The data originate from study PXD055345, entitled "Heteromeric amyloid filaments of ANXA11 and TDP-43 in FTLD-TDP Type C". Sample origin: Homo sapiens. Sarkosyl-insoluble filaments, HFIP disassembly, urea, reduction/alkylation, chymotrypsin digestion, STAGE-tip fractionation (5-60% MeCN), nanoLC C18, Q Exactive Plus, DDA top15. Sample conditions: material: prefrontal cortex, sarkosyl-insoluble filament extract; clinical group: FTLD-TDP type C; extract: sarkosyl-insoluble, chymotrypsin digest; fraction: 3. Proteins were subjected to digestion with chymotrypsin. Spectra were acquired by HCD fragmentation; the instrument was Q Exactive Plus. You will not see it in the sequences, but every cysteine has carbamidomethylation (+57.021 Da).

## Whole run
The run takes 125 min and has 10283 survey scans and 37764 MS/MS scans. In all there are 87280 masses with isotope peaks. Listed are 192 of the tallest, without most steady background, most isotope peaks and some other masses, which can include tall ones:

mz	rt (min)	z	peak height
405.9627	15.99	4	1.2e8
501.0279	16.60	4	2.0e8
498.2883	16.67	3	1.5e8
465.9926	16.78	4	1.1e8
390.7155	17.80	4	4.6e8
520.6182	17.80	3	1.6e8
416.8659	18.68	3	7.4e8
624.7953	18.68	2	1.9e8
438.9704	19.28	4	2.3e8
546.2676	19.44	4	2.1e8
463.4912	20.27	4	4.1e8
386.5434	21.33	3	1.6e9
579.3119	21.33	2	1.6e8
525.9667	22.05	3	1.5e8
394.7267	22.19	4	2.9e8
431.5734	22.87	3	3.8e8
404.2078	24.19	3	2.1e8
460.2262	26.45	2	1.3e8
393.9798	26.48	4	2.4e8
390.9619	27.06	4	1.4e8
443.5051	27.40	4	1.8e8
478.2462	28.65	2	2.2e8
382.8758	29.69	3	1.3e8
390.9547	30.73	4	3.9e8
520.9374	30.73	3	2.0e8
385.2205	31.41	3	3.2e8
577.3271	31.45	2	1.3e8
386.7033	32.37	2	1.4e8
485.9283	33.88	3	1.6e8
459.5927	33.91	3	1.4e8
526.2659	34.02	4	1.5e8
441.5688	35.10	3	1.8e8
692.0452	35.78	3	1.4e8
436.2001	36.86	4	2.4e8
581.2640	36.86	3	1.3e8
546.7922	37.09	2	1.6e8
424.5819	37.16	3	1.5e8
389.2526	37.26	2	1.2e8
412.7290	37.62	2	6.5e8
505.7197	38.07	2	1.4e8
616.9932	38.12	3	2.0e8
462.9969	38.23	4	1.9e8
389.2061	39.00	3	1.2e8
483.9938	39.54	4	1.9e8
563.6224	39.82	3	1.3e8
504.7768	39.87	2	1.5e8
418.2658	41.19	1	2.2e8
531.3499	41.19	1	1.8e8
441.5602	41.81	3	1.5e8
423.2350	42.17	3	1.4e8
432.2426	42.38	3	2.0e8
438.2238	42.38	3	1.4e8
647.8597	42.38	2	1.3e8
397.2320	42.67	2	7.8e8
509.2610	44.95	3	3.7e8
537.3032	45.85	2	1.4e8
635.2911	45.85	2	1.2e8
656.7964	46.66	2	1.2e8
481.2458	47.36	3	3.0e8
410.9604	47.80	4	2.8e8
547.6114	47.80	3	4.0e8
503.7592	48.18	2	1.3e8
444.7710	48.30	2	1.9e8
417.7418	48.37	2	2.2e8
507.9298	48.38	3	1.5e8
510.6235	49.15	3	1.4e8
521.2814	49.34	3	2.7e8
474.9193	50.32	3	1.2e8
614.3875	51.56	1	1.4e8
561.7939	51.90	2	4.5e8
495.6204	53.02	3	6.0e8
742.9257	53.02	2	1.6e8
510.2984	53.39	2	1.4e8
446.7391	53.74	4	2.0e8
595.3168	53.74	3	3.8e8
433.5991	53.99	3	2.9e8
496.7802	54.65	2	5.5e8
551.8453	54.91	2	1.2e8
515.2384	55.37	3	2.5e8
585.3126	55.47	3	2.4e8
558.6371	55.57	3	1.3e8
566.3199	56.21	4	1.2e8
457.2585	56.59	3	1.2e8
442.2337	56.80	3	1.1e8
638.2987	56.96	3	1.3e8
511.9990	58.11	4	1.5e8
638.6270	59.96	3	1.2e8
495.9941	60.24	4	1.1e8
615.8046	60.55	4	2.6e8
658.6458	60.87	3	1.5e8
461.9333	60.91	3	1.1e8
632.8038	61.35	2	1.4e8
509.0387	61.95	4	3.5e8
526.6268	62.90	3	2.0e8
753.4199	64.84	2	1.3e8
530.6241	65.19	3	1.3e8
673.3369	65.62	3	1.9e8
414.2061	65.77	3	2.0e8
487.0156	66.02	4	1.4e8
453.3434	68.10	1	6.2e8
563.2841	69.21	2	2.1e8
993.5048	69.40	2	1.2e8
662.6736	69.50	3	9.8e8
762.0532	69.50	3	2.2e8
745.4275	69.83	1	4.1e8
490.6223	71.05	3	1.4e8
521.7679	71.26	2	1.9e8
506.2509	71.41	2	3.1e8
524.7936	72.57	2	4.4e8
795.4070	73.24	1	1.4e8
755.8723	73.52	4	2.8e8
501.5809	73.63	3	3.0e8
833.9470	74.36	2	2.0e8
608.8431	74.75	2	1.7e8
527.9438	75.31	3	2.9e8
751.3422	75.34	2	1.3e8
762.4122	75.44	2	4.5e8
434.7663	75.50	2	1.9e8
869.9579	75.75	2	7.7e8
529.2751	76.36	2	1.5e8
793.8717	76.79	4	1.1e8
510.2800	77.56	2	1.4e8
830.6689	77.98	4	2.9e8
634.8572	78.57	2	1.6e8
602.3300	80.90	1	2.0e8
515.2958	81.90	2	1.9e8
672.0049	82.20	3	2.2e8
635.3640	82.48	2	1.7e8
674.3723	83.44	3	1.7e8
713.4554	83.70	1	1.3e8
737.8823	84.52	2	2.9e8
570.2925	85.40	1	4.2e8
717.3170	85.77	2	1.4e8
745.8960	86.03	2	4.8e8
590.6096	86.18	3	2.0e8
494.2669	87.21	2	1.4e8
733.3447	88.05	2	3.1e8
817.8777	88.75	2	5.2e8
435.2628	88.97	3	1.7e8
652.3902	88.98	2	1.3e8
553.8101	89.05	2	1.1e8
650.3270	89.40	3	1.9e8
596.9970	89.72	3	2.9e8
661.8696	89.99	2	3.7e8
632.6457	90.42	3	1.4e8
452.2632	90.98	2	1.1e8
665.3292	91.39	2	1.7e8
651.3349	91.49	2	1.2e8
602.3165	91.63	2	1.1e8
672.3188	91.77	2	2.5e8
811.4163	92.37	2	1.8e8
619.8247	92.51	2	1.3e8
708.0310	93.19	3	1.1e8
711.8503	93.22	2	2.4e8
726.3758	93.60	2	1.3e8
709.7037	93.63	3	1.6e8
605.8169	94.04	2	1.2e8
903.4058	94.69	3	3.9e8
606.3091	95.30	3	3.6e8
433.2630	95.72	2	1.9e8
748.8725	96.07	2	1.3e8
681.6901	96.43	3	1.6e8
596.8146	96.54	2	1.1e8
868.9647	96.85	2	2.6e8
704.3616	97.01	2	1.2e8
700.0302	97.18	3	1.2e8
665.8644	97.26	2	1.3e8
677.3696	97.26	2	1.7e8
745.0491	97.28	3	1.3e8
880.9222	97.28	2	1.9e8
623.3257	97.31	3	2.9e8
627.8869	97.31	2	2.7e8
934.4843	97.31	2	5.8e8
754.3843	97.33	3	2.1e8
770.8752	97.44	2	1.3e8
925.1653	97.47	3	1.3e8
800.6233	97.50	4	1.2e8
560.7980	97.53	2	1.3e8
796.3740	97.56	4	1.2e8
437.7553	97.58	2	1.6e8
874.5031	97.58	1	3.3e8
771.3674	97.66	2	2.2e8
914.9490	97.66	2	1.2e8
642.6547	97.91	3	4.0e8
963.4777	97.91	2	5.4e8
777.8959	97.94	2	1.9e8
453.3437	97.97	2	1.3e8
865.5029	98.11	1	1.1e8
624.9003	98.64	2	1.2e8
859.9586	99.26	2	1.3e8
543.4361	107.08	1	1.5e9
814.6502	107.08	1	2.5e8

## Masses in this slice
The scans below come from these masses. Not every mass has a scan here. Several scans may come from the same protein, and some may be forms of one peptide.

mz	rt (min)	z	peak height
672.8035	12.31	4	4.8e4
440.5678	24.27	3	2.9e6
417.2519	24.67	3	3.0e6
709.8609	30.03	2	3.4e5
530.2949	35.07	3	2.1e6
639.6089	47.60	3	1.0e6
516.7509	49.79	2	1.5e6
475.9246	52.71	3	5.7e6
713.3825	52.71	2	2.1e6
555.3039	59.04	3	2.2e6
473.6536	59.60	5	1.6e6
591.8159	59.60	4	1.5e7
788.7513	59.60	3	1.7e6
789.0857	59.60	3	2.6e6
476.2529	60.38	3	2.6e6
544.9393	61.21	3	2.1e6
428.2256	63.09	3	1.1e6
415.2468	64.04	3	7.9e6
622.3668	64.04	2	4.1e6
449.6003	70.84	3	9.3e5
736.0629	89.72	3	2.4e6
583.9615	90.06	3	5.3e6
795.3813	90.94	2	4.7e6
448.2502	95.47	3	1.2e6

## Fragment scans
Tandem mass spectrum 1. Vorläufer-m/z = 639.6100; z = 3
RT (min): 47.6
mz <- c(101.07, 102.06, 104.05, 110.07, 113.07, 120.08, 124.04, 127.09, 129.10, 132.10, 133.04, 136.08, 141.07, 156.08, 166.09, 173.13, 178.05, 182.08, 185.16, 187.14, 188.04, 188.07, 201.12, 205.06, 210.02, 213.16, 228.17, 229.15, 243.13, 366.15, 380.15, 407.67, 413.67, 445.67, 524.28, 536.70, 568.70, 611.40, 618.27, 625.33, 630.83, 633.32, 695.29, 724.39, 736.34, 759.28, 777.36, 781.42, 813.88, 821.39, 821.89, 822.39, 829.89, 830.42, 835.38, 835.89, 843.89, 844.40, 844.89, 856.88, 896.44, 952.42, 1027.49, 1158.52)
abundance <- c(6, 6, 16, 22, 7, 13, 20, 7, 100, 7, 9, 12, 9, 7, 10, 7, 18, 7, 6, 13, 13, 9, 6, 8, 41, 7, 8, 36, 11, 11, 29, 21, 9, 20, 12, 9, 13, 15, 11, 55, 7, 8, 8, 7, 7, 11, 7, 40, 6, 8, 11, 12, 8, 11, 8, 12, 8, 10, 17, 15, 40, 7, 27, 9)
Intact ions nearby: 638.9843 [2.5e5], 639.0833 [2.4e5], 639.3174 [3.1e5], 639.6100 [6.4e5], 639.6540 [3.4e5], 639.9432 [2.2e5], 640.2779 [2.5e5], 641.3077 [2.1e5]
Sequence: GM[Oxidation]CKEHMMDGVTTRTF [firm, 99%]
Fragment assignments: 166.09 y(1) | 524.28 y(4) | 625.33 y(5) | 724.39 y(6) | 781.42 y(7) | 896.44 y(8) | 1027.49 y(9) | 1158.52 y(10) | 856.88 y(14)²⁺ | 205.06 b(2) | 759.28 b(6) | 380.15 b(6)²⁺ | 445.67 b(7)²⁺ | 568.70 b(9)²⁺ | 141.07 b(2)-CH4SO | 695.29 b(6)-CH4SO | 102.06 imm(E) | 104.05 imm(M) | 110.07 imm(H) | 120.08 imm(F) | 133.04 imm(C(cam))

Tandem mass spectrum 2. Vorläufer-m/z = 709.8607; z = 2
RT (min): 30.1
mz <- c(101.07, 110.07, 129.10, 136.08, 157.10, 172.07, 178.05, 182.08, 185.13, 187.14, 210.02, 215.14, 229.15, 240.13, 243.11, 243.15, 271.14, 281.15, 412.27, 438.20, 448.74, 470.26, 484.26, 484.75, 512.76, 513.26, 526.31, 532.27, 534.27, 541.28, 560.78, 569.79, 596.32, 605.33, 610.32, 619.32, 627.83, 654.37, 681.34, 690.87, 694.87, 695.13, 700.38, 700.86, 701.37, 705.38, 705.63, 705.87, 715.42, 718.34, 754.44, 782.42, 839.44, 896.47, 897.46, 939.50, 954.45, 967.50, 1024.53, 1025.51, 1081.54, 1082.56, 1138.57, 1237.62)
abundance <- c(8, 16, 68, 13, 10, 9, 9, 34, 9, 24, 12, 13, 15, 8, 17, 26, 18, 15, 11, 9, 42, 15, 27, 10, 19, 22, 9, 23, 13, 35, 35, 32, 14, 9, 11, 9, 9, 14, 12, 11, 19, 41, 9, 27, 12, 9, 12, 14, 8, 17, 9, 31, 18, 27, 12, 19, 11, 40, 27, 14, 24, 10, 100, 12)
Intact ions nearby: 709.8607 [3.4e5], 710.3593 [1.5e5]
Sequence: LAARGGAGGAGGAGGGVY [firm, 99%]
Fragment assignments: 182.08 y(1) | 281.15 y(2) | 185.13 b(2) | 412.27 b(4) | 526.31 b(6) | 654.37 b(8) | 782.42 b(10) | 839.44 b(11) | 896.47 b(12) | 448.74 b(12)²⁺ | 967.50 b(13) | 484.26 b(13)²⁺ | 1024.53 b(14) | 512.76 b(14)²⁺ | 1081.54 b(15) | 541.28 b(15)²⁺ | 1138.57 b(16) | 569.79 b(16)²⁺ | 1237.62 b(17) | 619.32 b(17)²⁺ | 532.27 b(15)-H2O²⁺ | 560.78 b(16)-H2O²⁺ | 610.32 b(17)-H2O²⁺ | 700.86 precursor-H2O²⁺ | 129.10 GV-CO internal | 157.10 GV internal | 172.07 GGG internal | 243.11 GGAG internal | 271.14 GGGV internal | 136.08 imm(Y) | 513.26 b(14)²⁺+i

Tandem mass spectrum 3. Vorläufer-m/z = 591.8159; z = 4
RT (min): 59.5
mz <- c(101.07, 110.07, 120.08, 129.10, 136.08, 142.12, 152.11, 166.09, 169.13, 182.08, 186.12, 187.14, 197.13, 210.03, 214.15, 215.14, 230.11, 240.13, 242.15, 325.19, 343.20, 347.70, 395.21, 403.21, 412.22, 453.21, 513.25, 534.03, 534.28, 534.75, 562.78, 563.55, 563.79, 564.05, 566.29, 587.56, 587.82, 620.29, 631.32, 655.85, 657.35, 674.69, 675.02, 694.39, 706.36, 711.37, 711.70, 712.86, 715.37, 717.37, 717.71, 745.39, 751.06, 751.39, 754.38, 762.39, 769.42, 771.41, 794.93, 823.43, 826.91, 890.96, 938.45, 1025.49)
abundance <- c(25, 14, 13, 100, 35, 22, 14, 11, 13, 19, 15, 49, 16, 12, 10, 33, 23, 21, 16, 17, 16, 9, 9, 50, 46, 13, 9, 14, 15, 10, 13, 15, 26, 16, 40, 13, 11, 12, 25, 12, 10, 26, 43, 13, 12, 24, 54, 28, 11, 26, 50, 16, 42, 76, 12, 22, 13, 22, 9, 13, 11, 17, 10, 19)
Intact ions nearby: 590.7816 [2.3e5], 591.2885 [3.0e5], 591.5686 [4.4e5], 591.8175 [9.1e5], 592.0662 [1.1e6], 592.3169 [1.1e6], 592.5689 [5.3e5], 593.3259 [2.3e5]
Sequence: LTQLQKEVGKDVSDEKLRDY [firm, 99%]
Fragment assignments: 182.08 y(1) | 453.21 y(3) | 566.29 y(4) | 694.39 y(5) | 347.70 y(5)²⁺ | 823.43 y(6) | 412.22 y(6)²⁺ | 938.45 y(7) | 1025.49 y(8) | 513.25 y(8)²⁺ | 562.78 y(9)²⁺ | 620.29 y(10)²⁺ | 712.86 y(12)²⁺ | 762.39 y(13)²⁺ | 826.91 y(14)²⁺ | 890.96 y(15)²⁺ | 674.69 y(17)³⁺ | 717.37 y(18)³⁺ | 751.06 y(19)³⁺ | 563.55 y(19)⁴⁺ | 215.14 b(2) | 343.20 b(3) | 771.41 b(14)²⁺ | 403.21 y(6)-H2O²⁺ | 197.13 b(2)-H2O | 325.19 b(3)-H2O | 187.14 a(2) | 587.56 precursor-NH3⁴⁺ | 186.12 GK internal | 214.15 QL-CO internal | 230.11 TQ internal | 242.15 QL internal | 101.07 imm(Q) | 136.08 imm(Y) | 563.79 y(19)⁴⁺+i | 564.05 y(19)⁴⁺+2i | 675.02 y(17)³⁺+i | 717.71 y(18)³⁺+i | 751.39 y(19)³⁺+i

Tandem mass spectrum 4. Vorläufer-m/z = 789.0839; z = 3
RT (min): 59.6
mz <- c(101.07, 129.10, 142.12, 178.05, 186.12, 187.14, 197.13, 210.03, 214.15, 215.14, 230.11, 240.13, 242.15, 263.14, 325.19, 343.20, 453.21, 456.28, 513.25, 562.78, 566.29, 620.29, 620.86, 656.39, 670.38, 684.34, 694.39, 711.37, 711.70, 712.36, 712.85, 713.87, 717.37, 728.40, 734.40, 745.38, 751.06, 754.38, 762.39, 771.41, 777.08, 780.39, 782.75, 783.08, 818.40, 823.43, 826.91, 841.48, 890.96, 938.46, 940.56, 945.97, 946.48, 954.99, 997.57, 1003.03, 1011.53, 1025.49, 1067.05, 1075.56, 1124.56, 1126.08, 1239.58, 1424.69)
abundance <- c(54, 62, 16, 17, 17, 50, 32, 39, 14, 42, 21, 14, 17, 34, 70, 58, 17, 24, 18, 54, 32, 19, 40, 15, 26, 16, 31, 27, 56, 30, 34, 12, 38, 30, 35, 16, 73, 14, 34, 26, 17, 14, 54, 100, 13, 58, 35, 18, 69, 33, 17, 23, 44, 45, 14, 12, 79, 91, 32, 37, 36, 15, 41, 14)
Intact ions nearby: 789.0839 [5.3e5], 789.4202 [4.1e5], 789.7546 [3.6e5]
Sequence: LTQLQKEVGKDVSDEKLRDY with an M+1 precursor [firm, 99%]
Fragment assignments: 453.21 y(3) | 566.29 y(4) | 694.39 y(5) | 823.43 y(6) | 938.46 y(7) | 1025.49 y(8) | 513.25 y(8)²⁺ | 1124.56 y(9) | 562.78 y(9)²⁺ | 1239.58 y(10) | 620.29 y(10)²⁺ | 684.34 y(11)²⁺ | 1424.69 y(12) | 712.85 y(12)²⁺ | 762.39 y(13)²⁺ | 826.91 y(14)²⁺ | 890.96 y(15)²⁺ | 954.99 y(16)²⁺ | 1011.53 y(17)²⁺ | 1075.56 y(18)²⁺ | 717.37 y(18)³⁺ | 1126.08 y(19)²⁺ | 751.06 y(19)³⁺ | 215.14 b(2) | 343.20 b(3) | 456.28 b(4) | 841.48 b(7) | 997.57 b(9) | 670.38 b(12)²⁺ | 771.41 b(14)²⁺ | 818.40 y(14)-NH3²⁺ | 945.97 y(16)-H2O²⁺ | 946.48 y(16)-NH3²⁺ | 1067.05 y(18)-NH3²⁺ | 197.13 b(2)-H2O | 325.19 b(3)-H2O | 187.14 a(2) | 782.75 precursor-H2O³⁺ | 783.08 precursor-NH3³⁺ | 186.12 GK internal | 214.15 QL-CO internal | 230.11 TQ internal | 242.15 QL internal | 101.07 imm(Q)

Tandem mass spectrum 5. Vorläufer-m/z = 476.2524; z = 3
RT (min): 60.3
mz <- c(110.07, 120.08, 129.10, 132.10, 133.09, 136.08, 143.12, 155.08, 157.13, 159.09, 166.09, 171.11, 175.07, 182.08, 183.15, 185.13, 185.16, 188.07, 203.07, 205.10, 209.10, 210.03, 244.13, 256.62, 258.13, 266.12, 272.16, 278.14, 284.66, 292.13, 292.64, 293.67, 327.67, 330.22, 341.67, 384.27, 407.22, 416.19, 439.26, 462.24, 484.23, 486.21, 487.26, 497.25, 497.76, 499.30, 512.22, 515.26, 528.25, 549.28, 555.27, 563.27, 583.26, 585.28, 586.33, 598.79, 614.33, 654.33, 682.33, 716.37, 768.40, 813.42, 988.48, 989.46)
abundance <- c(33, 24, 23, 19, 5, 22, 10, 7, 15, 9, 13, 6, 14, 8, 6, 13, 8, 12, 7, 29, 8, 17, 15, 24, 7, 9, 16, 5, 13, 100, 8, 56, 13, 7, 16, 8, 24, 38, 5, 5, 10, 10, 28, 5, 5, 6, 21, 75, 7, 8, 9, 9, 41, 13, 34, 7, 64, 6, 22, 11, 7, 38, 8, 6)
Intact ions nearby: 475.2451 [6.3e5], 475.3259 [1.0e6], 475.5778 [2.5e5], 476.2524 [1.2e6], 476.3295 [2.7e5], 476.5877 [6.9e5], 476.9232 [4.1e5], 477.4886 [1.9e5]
Sequence: N[Deamidated]SGRVVPGYGHAVL [firm, 98%]
Fragment assignments: 132.10 y(1) | 439.26 y(4) | 716.37 y(7) | 813.42 y(8) | 407.22 y(8)²⁺ | 203.07 b(2) | 416.19 b(4) | 515.26 b(5) | 258.13 b(5)²⁺ | 614.33 b(6) | 768.40 b(8) | 988.48 b(10) | 563.27 b(11)²⁺ | 598.79 b(12)²⁺ | 497.25 b(5)-H2O | 175.07 a(2) | 487.26 a(5) | 586.33 a(6) | 266.12 GHA internal | 512.22 PGYGH internal | 583.26 PGYGHA internal | 110.07 imm(H) | 136.08 imm(Y)

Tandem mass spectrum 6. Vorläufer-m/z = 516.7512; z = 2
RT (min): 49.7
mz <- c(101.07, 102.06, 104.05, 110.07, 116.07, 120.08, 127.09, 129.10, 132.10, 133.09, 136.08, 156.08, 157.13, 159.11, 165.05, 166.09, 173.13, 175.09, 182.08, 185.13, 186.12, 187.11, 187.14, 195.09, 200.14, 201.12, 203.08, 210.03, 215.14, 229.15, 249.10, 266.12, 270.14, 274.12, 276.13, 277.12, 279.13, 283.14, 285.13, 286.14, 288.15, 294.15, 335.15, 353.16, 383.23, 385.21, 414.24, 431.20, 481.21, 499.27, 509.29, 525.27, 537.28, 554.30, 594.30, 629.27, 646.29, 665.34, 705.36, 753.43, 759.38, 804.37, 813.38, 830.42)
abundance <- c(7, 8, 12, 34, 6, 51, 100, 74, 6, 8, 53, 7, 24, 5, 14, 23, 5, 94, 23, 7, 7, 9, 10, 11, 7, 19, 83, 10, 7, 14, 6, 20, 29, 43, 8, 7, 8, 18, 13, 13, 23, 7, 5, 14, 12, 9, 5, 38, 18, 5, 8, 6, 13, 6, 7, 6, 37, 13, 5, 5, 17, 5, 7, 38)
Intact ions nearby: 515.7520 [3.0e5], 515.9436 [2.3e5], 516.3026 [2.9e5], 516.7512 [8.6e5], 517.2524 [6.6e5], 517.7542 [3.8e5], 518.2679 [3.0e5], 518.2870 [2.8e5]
Sequence: AMAISQHQF [firm, 99%]
Fragment assignments: 166.09 y(1) | 294.15 y(2) | 431.20 y(3) | 646.29 y(5) | 759.38 y(6) | 830.42 y(7) | 203.08 b(2) | 274.12 b(3) | 276.13 y(2)-H2O | 277.12 y(2)-NH3 | 629.27 y(5)-NH3 | 813.38 y(7)-NH3 | 175.09 a(2) | 157.13 AI-CO internal | 173.13 IS-CO internal | 185.13 AI internal | 201.12 IS internal | 266.12 QH internal | 335.15 SQH-H2O internal | 353.16 SQH internal | 481.21 SQHQ internal | 101.07 imm(Q) | 104.05 imm(M) | 110.07 imm(H) | 120.08 imm(F)

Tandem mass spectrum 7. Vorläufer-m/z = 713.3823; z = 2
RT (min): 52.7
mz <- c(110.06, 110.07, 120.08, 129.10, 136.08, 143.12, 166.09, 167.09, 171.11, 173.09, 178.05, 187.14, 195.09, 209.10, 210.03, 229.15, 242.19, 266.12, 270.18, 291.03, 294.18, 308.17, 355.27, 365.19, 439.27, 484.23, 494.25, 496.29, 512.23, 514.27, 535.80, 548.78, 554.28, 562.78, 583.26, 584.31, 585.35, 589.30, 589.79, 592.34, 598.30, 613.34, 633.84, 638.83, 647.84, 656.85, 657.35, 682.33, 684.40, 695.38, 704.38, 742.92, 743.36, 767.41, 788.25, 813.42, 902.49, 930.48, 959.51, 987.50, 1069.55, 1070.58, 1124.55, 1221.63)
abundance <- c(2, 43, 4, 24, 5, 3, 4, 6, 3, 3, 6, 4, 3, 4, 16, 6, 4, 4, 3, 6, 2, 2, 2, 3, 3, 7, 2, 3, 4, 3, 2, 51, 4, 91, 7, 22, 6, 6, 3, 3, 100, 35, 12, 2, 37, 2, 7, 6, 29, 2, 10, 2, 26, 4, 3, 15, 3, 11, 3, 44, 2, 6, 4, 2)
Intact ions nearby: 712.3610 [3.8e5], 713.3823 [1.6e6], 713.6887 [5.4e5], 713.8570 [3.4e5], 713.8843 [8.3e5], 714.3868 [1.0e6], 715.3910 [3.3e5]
Compared with scan 5, this peptide measures about 0.99 Da lighter. Recurring here: scan 5's y(4) and y(8). Moved by the same mass, divided by the ion's charge: that scan's b(5) to 514.27, b(6) to 613.34, b(8) to 767.41, b(10) to 987.50, b(11)²⁺ to 562.78.
Sequence: NSGRVVPGYGHAVL [firm, 99%]
Fragment assignments: 439.27 y(4) | 496.29 y(5) | 813.42 y(8) | 514.27 b(5) | 613.34 b(6) | 767.41 b(8) | 930.48 b(9) | 987.50 b(10) | 494.25 b(10)²⁺ | 1124.55 b(11) | 562.78 b(11)²⁺ | 598.30 b(12)²⁺ | 647.84 b(13)²⁺ | 589.30 b(12)-H2O²⁺ | 589.79 b(12)-NH3²⁺ | 638.83 b(13)-H2O²⁺ | 902.49 a(9) | 959.51 a(10) | 704.38 precursor-H2O²⁺ | 143.12 AV-CO internal | 167.09 GH-CO internal | 171.11 AV internal | 195.09 GH internal | 209.10 HA internal | 266.12 GHA internal | 308.17 HAV internal | 365.19 GHAV internal | 512.23 PGYGH internal | 583.26 PGYGHA internal | 110.07 imm(H) | 136.08 imm(Y)

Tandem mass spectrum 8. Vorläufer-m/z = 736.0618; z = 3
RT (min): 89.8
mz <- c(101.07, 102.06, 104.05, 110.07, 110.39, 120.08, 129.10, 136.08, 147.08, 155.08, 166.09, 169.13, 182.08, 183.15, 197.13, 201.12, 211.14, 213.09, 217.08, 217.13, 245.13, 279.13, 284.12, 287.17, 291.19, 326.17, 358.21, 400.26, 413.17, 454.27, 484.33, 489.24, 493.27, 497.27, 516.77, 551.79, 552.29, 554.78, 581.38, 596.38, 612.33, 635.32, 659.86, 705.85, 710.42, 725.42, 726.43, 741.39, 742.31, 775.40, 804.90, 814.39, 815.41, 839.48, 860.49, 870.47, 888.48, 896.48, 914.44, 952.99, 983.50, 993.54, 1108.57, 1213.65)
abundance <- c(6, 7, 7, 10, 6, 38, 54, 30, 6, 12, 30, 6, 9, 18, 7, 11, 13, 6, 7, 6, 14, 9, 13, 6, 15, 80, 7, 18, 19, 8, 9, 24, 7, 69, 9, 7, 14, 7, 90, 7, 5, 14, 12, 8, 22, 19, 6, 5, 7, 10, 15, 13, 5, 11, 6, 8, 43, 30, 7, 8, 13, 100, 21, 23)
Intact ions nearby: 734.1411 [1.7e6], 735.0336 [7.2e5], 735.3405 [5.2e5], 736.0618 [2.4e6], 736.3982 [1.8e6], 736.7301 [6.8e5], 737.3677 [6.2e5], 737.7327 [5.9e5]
Sequence: TGKLPVEYPLDPGEEPPIVR [firm, 99%]
Fragment assignments: 484.33 y(4) | 581.38 y(5) | 291.19 y(5)²⁺ | 710.42 y(6) | 896.48 y(8) | 993.54 y(9) | 497.27 y(9)²⁺ | 1108.57 y(10) | 554.78 y(10)²⁺ | 659.86 y(12)²⁺ | 741.39 y(13)²⁺ | 287.17 b(3) | 400.26 b(4) | 596.38 b(6) | 725.42 b(7) | 888.48 b(8) | 493.27 b(9)²⁺ | 1213.65 b(11) | 870.47 b(8)-H2O | 804.90 b(15)-NH3²⁺ | 860.49 a(8) | 155.08 PG internal | 169.13 PV-CO internal | 183.15 LP-CO internal | 197.13 PV internal | 211.14 LP internal | 213.09 DP internal | 284.12 PGE internal | 326.17 PVE internal | 413.17 PGEE internal | 489.24 PVEY internal | 102.06 imm(E) | 136.08 imm(Y)

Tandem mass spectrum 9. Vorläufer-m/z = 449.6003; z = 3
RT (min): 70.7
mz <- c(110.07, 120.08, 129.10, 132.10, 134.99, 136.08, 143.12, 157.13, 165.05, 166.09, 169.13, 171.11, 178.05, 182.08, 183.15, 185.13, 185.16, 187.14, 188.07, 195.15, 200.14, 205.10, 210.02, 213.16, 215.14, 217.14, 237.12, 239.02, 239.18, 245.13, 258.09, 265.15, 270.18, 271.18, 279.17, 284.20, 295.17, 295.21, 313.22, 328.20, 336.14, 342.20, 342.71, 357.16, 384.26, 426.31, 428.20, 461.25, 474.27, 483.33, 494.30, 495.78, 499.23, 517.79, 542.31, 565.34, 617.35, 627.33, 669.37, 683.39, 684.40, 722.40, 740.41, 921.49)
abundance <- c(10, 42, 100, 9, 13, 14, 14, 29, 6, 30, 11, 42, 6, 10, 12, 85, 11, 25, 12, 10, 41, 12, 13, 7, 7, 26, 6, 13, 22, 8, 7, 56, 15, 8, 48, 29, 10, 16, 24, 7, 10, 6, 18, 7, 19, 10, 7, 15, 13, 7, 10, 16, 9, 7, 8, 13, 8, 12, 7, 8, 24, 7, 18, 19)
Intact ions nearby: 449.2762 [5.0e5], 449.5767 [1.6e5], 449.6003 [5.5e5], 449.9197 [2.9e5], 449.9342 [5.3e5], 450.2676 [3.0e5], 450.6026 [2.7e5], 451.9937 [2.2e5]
Sequence: IAKLPCVAAKIY [firm, 99%]
Fragment assignments: 182.08 y(1) | 295.17 y(2) | 494.30 y(4) | 565.34 y(5) | 921.49 y(8) | 461.25 y(8)²⁺ | 517.79 y(9)²⁺ | 617.35 y(11)²⁺ | 185.13 b(2) | 313.22 b(3) | 426.31 b(4) | 683.39 b(6) | 342.20 b(6)²⁺ | 295.21 b(3)-H2O | 157.13 a(2) | 271.18 AAK internal | 357.16 PCV internal | 384.26 AAKI internal | 428.20 PCVA internal | 627.33 PCVAAK internal | 136.08 imm(Y)

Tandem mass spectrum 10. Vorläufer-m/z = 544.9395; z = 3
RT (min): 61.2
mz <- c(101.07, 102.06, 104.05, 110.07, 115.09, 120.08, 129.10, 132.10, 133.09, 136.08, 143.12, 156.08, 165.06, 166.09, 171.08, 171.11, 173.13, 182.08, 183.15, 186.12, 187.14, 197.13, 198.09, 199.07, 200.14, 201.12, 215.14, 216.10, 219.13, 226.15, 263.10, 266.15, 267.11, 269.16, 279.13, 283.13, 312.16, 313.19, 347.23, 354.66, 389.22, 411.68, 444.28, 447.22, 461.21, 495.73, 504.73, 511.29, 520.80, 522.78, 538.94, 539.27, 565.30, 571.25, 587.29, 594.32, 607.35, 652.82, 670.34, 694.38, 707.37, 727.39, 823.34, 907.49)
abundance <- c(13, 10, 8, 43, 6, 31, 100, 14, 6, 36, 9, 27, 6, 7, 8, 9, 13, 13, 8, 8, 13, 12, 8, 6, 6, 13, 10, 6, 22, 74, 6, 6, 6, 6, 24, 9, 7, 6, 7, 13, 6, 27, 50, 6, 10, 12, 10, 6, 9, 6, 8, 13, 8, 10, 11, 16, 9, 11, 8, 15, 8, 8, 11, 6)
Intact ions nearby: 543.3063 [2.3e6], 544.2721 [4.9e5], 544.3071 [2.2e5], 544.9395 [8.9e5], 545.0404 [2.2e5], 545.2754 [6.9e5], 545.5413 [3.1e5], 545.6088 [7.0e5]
Sequence: QSIMEHNVSYPKSL [firm, 99%]
Fragment assignments: 132.10 y(1) | 219.13 y(2) | 347.23 y(3) | 444.28 y(4) | 607.35 y(5) | 694.38 y(6) | 907.49 y(8) | 522.78 y(9)²⁺ | 652.82 y(11)²⁺ | 216.10 b(2) | 201.12 y(2)-H2O | 198.09 b(2)-H2O | 199.07 b(2)-NH3 | 312.16 b(3)-NH3 | 571.25 b(5)-H2O | 354.66 b(6)-H2O²⁺ | 823.34 b(7)-NH3 | 411.68 b(7)-H2O²⁺ | 461.21 b(8)-H2O²⁺ | 504.73 b(9)-H2O²⁺ | 101.07 a(1) | 538.94 precursor-H2O³⁺ | 226.15 PK internal | 267.11 EH internal | 313.19 PKS internal | 389.22 YPK internal | 102.06 imm(E) | 104.05 imm(M) | 110.07 imm(H) | 136.08 imm(Y) | 539.27 precursor-H2O³⁺+i

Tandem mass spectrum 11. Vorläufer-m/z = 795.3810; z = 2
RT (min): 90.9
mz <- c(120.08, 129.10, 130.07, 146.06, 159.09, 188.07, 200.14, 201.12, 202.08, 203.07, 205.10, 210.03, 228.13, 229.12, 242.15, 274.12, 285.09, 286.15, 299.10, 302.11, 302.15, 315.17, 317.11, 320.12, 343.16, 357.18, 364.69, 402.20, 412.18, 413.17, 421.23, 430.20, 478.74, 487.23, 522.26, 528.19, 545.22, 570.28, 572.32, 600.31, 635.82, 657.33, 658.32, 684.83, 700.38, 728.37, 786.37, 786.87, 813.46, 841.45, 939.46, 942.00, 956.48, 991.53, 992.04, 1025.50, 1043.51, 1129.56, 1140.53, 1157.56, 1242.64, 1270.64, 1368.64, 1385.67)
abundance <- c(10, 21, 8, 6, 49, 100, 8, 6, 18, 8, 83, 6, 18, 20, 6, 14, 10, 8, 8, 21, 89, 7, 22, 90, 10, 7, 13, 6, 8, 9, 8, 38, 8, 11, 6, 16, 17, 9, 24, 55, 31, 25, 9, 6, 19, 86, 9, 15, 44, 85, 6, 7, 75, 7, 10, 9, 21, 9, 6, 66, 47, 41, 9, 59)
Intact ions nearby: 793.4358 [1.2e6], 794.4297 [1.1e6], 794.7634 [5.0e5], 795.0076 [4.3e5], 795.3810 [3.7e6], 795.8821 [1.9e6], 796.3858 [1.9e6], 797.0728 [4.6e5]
Sequence: REGSGIGAIDSNLDW [firm, 99%]
Fragment assignments: 205.10 y(1) | 320.12 y(2) | 286.15 b(2) | 487.23 b(5) | 600.31 b(6) | 657.33 b(7) | 728.37 b(8) | 364.69 b(8)²⁺ | 841.45 b(9) | 421.23 b(9)²⁺ | 956.48 b(10) | 478.74 b(10)²⁺ | 1043.51 b(11) | 522.26 b(11)²⁺ | 1157.56 b(12) | 1270.64 b(13) | 635.82 b(13)²⁺ | 1385.67 b(14) | 302.11 y(2)-H2O | 939.46 b(10)-NH3 | 1025.50 b(11)-H2O | 1140.53 b(12)-NH3 | 570.28 b(12)-H2O²⁺ | 1368.64 b(14)-NH3 | 684.83 b(14)-NH3²⁺ | 572.32 a(6) | 700.38 a(8) | 813.46 a(9) | 1129.56 a(12) | 1242.64 a(13) | 786.37 precursor-H2O²⁺ | 786.87 precursor-NH3²⁺ | 200.14 NL-CO internal | 201.12 ID-CO internal | 202.08 SN internal | 203.07 DS internal | 228.13 NL internal | 229.12 ID internal | 242.15 IGA internal | 299.10 DSN-H2O internal | 315.17 SNL internal | 317.11 DSN internal | 343.16 NLD internal | 357.18 GAID internal | 430.20 IDSN internal | 159.09 imm(W)

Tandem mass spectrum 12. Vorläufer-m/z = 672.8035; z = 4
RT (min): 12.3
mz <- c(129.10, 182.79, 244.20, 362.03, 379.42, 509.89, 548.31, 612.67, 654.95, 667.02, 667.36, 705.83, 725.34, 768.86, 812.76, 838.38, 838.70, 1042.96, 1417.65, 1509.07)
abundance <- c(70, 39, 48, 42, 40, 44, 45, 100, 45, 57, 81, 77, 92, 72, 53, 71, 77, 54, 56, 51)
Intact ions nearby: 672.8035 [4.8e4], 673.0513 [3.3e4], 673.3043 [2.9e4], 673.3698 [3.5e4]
Sequence: no peptide assigned

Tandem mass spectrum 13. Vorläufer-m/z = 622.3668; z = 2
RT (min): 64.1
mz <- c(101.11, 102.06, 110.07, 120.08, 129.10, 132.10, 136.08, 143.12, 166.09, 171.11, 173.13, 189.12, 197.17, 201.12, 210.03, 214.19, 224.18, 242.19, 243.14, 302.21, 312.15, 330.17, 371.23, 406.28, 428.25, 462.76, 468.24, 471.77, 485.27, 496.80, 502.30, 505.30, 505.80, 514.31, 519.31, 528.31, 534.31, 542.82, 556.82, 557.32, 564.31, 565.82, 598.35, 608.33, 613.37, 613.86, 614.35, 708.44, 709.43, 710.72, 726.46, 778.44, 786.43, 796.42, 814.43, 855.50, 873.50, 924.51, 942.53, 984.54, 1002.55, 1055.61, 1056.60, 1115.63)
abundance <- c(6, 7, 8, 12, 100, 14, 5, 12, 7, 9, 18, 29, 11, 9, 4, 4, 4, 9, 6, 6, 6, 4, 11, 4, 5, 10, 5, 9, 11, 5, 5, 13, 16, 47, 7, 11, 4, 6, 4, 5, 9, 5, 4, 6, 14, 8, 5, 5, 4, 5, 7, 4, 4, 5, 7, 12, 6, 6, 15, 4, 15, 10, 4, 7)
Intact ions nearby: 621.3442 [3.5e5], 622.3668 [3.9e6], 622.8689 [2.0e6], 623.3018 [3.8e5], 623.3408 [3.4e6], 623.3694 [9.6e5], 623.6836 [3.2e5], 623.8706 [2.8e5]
Sequence: KIENKIESIGL [good, 90%]
Fragment assignments: 132.10 y(1) | 189.12 y(2) | 302.21 y(3) | 873.50 y(8) | 1002.55 y(9) | 1115.63 y(10) | 242.19 b(2) | 371.23 b(3) | 485.27 b(4) | 613.37 b(5) | 726.46 b(6) | 855.50 b(7) | 428.25 b(7)²⁺ | 942.53 b(8) | 471.77 b(8)²⁺ | 1055.61 b(9) | 528.31 b(9)²⁺ | 556.82 b(10)²⁺ | 171.11 y(2)-H2O | 984.54 y(9)-H2O | 224.18 b(2)-H2O | 468.24 b(4)-NH3 | 708.44 b(6)-H2O | 924.51 b(8)-H2O | 462.76 b(8)-H2O²⁺ | 519.31 b(9)-H2O²⁺ | 101.11 a(1) | 214.19 a(2) | 613.86 precursor-NH3²⁺ | 173.13 SI-CO internal | 201.12 SI internal | 243.14 IE internal | 312.15 IES-H2O internal | 330.17 IES internal | 102.06 imm(E) | 557.32 b(10)²⁺+i

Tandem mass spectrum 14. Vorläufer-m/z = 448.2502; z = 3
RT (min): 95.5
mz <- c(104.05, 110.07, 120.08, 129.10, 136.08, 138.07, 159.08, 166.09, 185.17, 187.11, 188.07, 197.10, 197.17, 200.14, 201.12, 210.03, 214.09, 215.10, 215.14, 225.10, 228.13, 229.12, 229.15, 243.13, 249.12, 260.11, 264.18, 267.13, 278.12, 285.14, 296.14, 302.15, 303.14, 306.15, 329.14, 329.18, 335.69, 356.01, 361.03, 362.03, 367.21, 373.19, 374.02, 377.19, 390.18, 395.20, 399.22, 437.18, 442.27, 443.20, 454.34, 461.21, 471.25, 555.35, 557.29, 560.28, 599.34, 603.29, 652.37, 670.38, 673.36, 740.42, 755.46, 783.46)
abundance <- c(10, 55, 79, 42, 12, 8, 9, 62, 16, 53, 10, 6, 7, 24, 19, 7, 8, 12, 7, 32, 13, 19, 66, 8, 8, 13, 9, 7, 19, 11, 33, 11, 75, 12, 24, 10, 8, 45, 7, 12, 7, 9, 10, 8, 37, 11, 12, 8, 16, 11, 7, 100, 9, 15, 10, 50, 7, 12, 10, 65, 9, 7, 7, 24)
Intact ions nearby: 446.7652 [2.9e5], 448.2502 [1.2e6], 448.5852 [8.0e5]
Sequence: AKELLDLVASHF [firm, 99%]
Fragment assignments: 166.09 y(1) | 303.14 y(2) | 390.18 y(3) | 461.21 y(4) | 560.28 y(5) | 673.36 y(6) | 200.14 b(2) | 329.18 b(3) | 555.35 b(5) | 670.38 b(6) | 335.69 b(6)²⁺ | 783.46 b(7) | 285.14 y(2)-H2O | 443.20 y(4)-H2O | 652.37 b(6)-H2O | 159.08 AS internal | 197.10 SH-CO internal | 201.12 LD-CO internal | 215.14 EL-CO internal | 225.10 SH internal | 229.12 LD internal | 243.13 EL internal | 278.12 ASH-H2O internal | 296.14 ASH internal | 395.20 VASH internal | 399.22 DLVA internal | 471.25 ELLD internal | 110.07 imm(H) | 120.08 imm(F)

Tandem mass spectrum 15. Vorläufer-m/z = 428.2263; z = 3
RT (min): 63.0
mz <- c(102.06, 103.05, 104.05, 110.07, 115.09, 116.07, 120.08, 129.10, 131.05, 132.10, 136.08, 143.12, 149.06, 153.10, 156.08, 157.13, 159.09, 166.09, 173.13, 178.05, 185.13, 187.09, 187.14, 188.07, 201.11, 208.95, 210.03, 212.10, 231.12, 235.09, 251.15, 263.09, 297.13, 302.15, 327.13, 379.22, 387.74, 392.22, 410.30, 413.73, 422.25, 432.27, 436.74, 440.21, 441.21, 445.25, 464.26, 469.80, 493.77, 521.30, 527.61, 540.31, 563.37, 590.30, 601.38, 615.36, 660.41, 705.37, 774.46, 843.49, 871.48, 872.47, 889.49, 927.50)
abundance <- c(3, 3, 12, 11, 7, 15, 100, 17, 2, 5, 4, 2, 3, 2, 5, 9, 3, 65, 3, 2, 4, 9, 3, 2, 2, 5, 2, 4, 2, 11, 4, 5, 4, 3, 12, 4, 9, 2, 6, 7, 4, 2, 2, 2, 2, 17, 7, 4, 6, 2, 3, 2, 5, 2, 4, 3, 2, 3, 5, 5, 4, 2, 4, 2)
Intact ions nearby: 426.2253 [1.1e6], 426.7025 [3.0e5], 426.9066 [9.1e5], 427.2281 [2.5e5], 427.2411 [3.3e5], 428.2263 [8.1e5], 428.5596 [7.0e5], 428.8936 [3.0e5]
Sequence: ALKHLPNDPMF [firm, 99%]
Fragment assignments: 166.09 y(1) | 297.13 y(2) | 185.13 b(2) | 563.37 b(5) | 660.41 b(6) | 774.46 b(7) | 387.74 b(7)²⁺ | 889.49 b(8) | 445.25 b(8)²⁺ | 493.77 b(9)²⁺ | 432.27 b(4)-H2O | 379.22 b(7)-NH3²⁺ | 871.48 b(8)-H2O | 872.47 b(8)-NH3 | 436.74 b(8)-NH3²⁺ | 157.13 a(2) | 212.10 PN internal | 251.15 HL internal | 327.13 PND internal | 440.21 LPND internal | 104.05 imm(M) | 110.07 imm(H) | 120.08 imm(F)

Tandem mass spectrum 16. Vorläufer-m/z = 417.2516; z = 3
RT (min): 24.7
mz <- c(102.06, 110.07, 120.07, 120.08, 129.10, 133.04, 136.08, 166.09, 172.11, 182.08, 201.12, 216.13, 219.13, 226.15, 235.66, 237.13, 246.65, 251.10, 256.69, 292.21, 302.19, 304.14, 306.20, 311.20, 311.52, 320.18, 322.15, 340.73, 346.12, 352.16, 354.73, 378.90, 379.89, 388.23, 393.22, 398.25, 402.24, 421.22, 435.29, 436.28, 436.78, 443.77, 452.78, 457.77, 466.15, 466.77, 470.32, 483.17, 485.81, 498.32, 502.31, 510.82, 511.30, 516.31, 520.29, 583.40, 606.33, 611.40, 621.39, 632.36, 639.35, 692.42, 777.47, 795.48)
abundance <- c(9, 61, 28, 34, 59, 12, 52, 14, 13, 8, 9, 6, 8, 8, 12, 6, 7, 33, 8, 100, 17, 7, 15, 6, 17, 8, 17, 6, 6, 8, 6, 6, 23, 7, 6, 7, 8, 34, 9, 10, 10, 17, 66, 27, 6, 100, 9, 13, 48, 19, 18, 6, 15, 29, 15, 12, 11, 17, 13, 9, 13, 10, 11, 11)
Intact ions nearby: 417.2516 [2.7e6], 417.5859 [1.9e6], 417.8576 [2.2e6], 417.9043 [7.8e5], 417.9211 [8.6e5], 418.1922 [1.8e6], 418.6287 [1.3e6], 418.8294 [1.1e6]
Sequence: AKRAALPSHVVT [firm, 99%]
Fragment assignments: 120.07 y(1) | 219.13 y(2) | 639.35 y(6) | 320.18 y(6)²⁺ | 498.32 b(5) | 611.40 b(6) | 306.20 b(6)²⁺ | 354.73 b(7)²⁺ | 795.48 b(8) | 398.25 b(8)²⁺ | 466.77 b(9)²⁺ | 516.31 b(10)²⁺ | 102.06 y(1)-H2O | 201.12 y(2)-H2O | 777.47 b(8)-H2O | 457.77 b(9)-H2O²⁺ | 470.32 a(5) | 583.40 a(6) | 304.14 PSH-H2O internal | 322.15 PSH internal | 421.22 PSHV internal | 520.29 PSHVV internal | 110.07 imm(H)

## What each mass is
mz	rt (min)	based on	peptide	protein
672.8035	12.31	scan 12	not assigned	-
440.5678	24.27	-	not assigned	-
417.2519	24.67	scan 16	AKRAALPSHVVT	CS
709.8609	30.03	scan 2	LAARGGAGGAGGAGGGVY	FRMD4A
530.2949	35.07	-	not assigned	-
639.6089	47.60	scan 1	GM[Oxidation]CKEHMMDGVTTRTF	PRKCA
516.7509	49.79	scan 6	AMAISQHQF	FRMD4A
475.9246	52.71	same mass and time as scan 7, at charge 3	NSGRVVPGYGHAVL	CS
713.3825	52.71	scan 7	NSGRVVPGYGHAVL	CS
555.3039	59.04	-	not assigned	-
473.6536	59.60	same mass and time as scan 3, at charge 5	LTQLQKEVGKDVSDEKLRDY	CS
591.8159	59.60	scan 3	LTQLQKEVGKDVSDEKLRDY	CS
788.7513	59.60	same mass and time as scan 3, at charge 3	LTQLQKEVGKDVSDEKLRDY	CS
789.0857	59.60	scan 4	LTQLQKEVGKDVSDEKLRDY with an M+1 precursor	CS
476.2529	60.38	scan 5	N[Deamidated]SGRVVPGYGHAVL	CS
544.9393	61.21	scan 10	QSIMEHNVSYPKSL	PRKCA
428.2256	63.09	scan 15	ALKHLPNDPMF	CS
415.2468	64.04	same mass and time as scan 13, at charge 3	KIENKIESIGL	PRAF2
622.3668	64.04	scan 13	KIENKIESIGL	PRAF2
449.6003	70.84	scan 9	IAKLPCVAAKIY	CS
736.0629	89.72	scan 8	TGKLPVEYPLDPGEEPPIVR	FRMD4A
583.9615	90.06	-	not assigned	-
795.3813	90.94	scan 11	REGSGIGAIDSNLDW	CS
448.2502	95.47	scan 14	AKELLDLVASHF	FRMD4A

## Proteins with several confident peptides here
- Scans 1 and 10: 2 peptides of Protein kinase C alpha type (PRKCA, P17252). These scans cover residues 483-498 and 548-561 of its 672 residues.
- Scans 2, 6, 8 and 14: 4 peptides of FERM domain-containing protein 4A (FRMD4A, Q9P2Q2). These scans cover residues 42-53, 309-317, 420-439 and 804-821 of its 1039 residues.
- Scans 3, 4, 5, 7, 9, 11, 15 and 16: 6 peptides of Citrate synthase, mitochondrial (CS, O75390). These scans cover residues 142-153, 206-217, 222-236, 312-331, 337-350 and 364-374 of its 466 residues.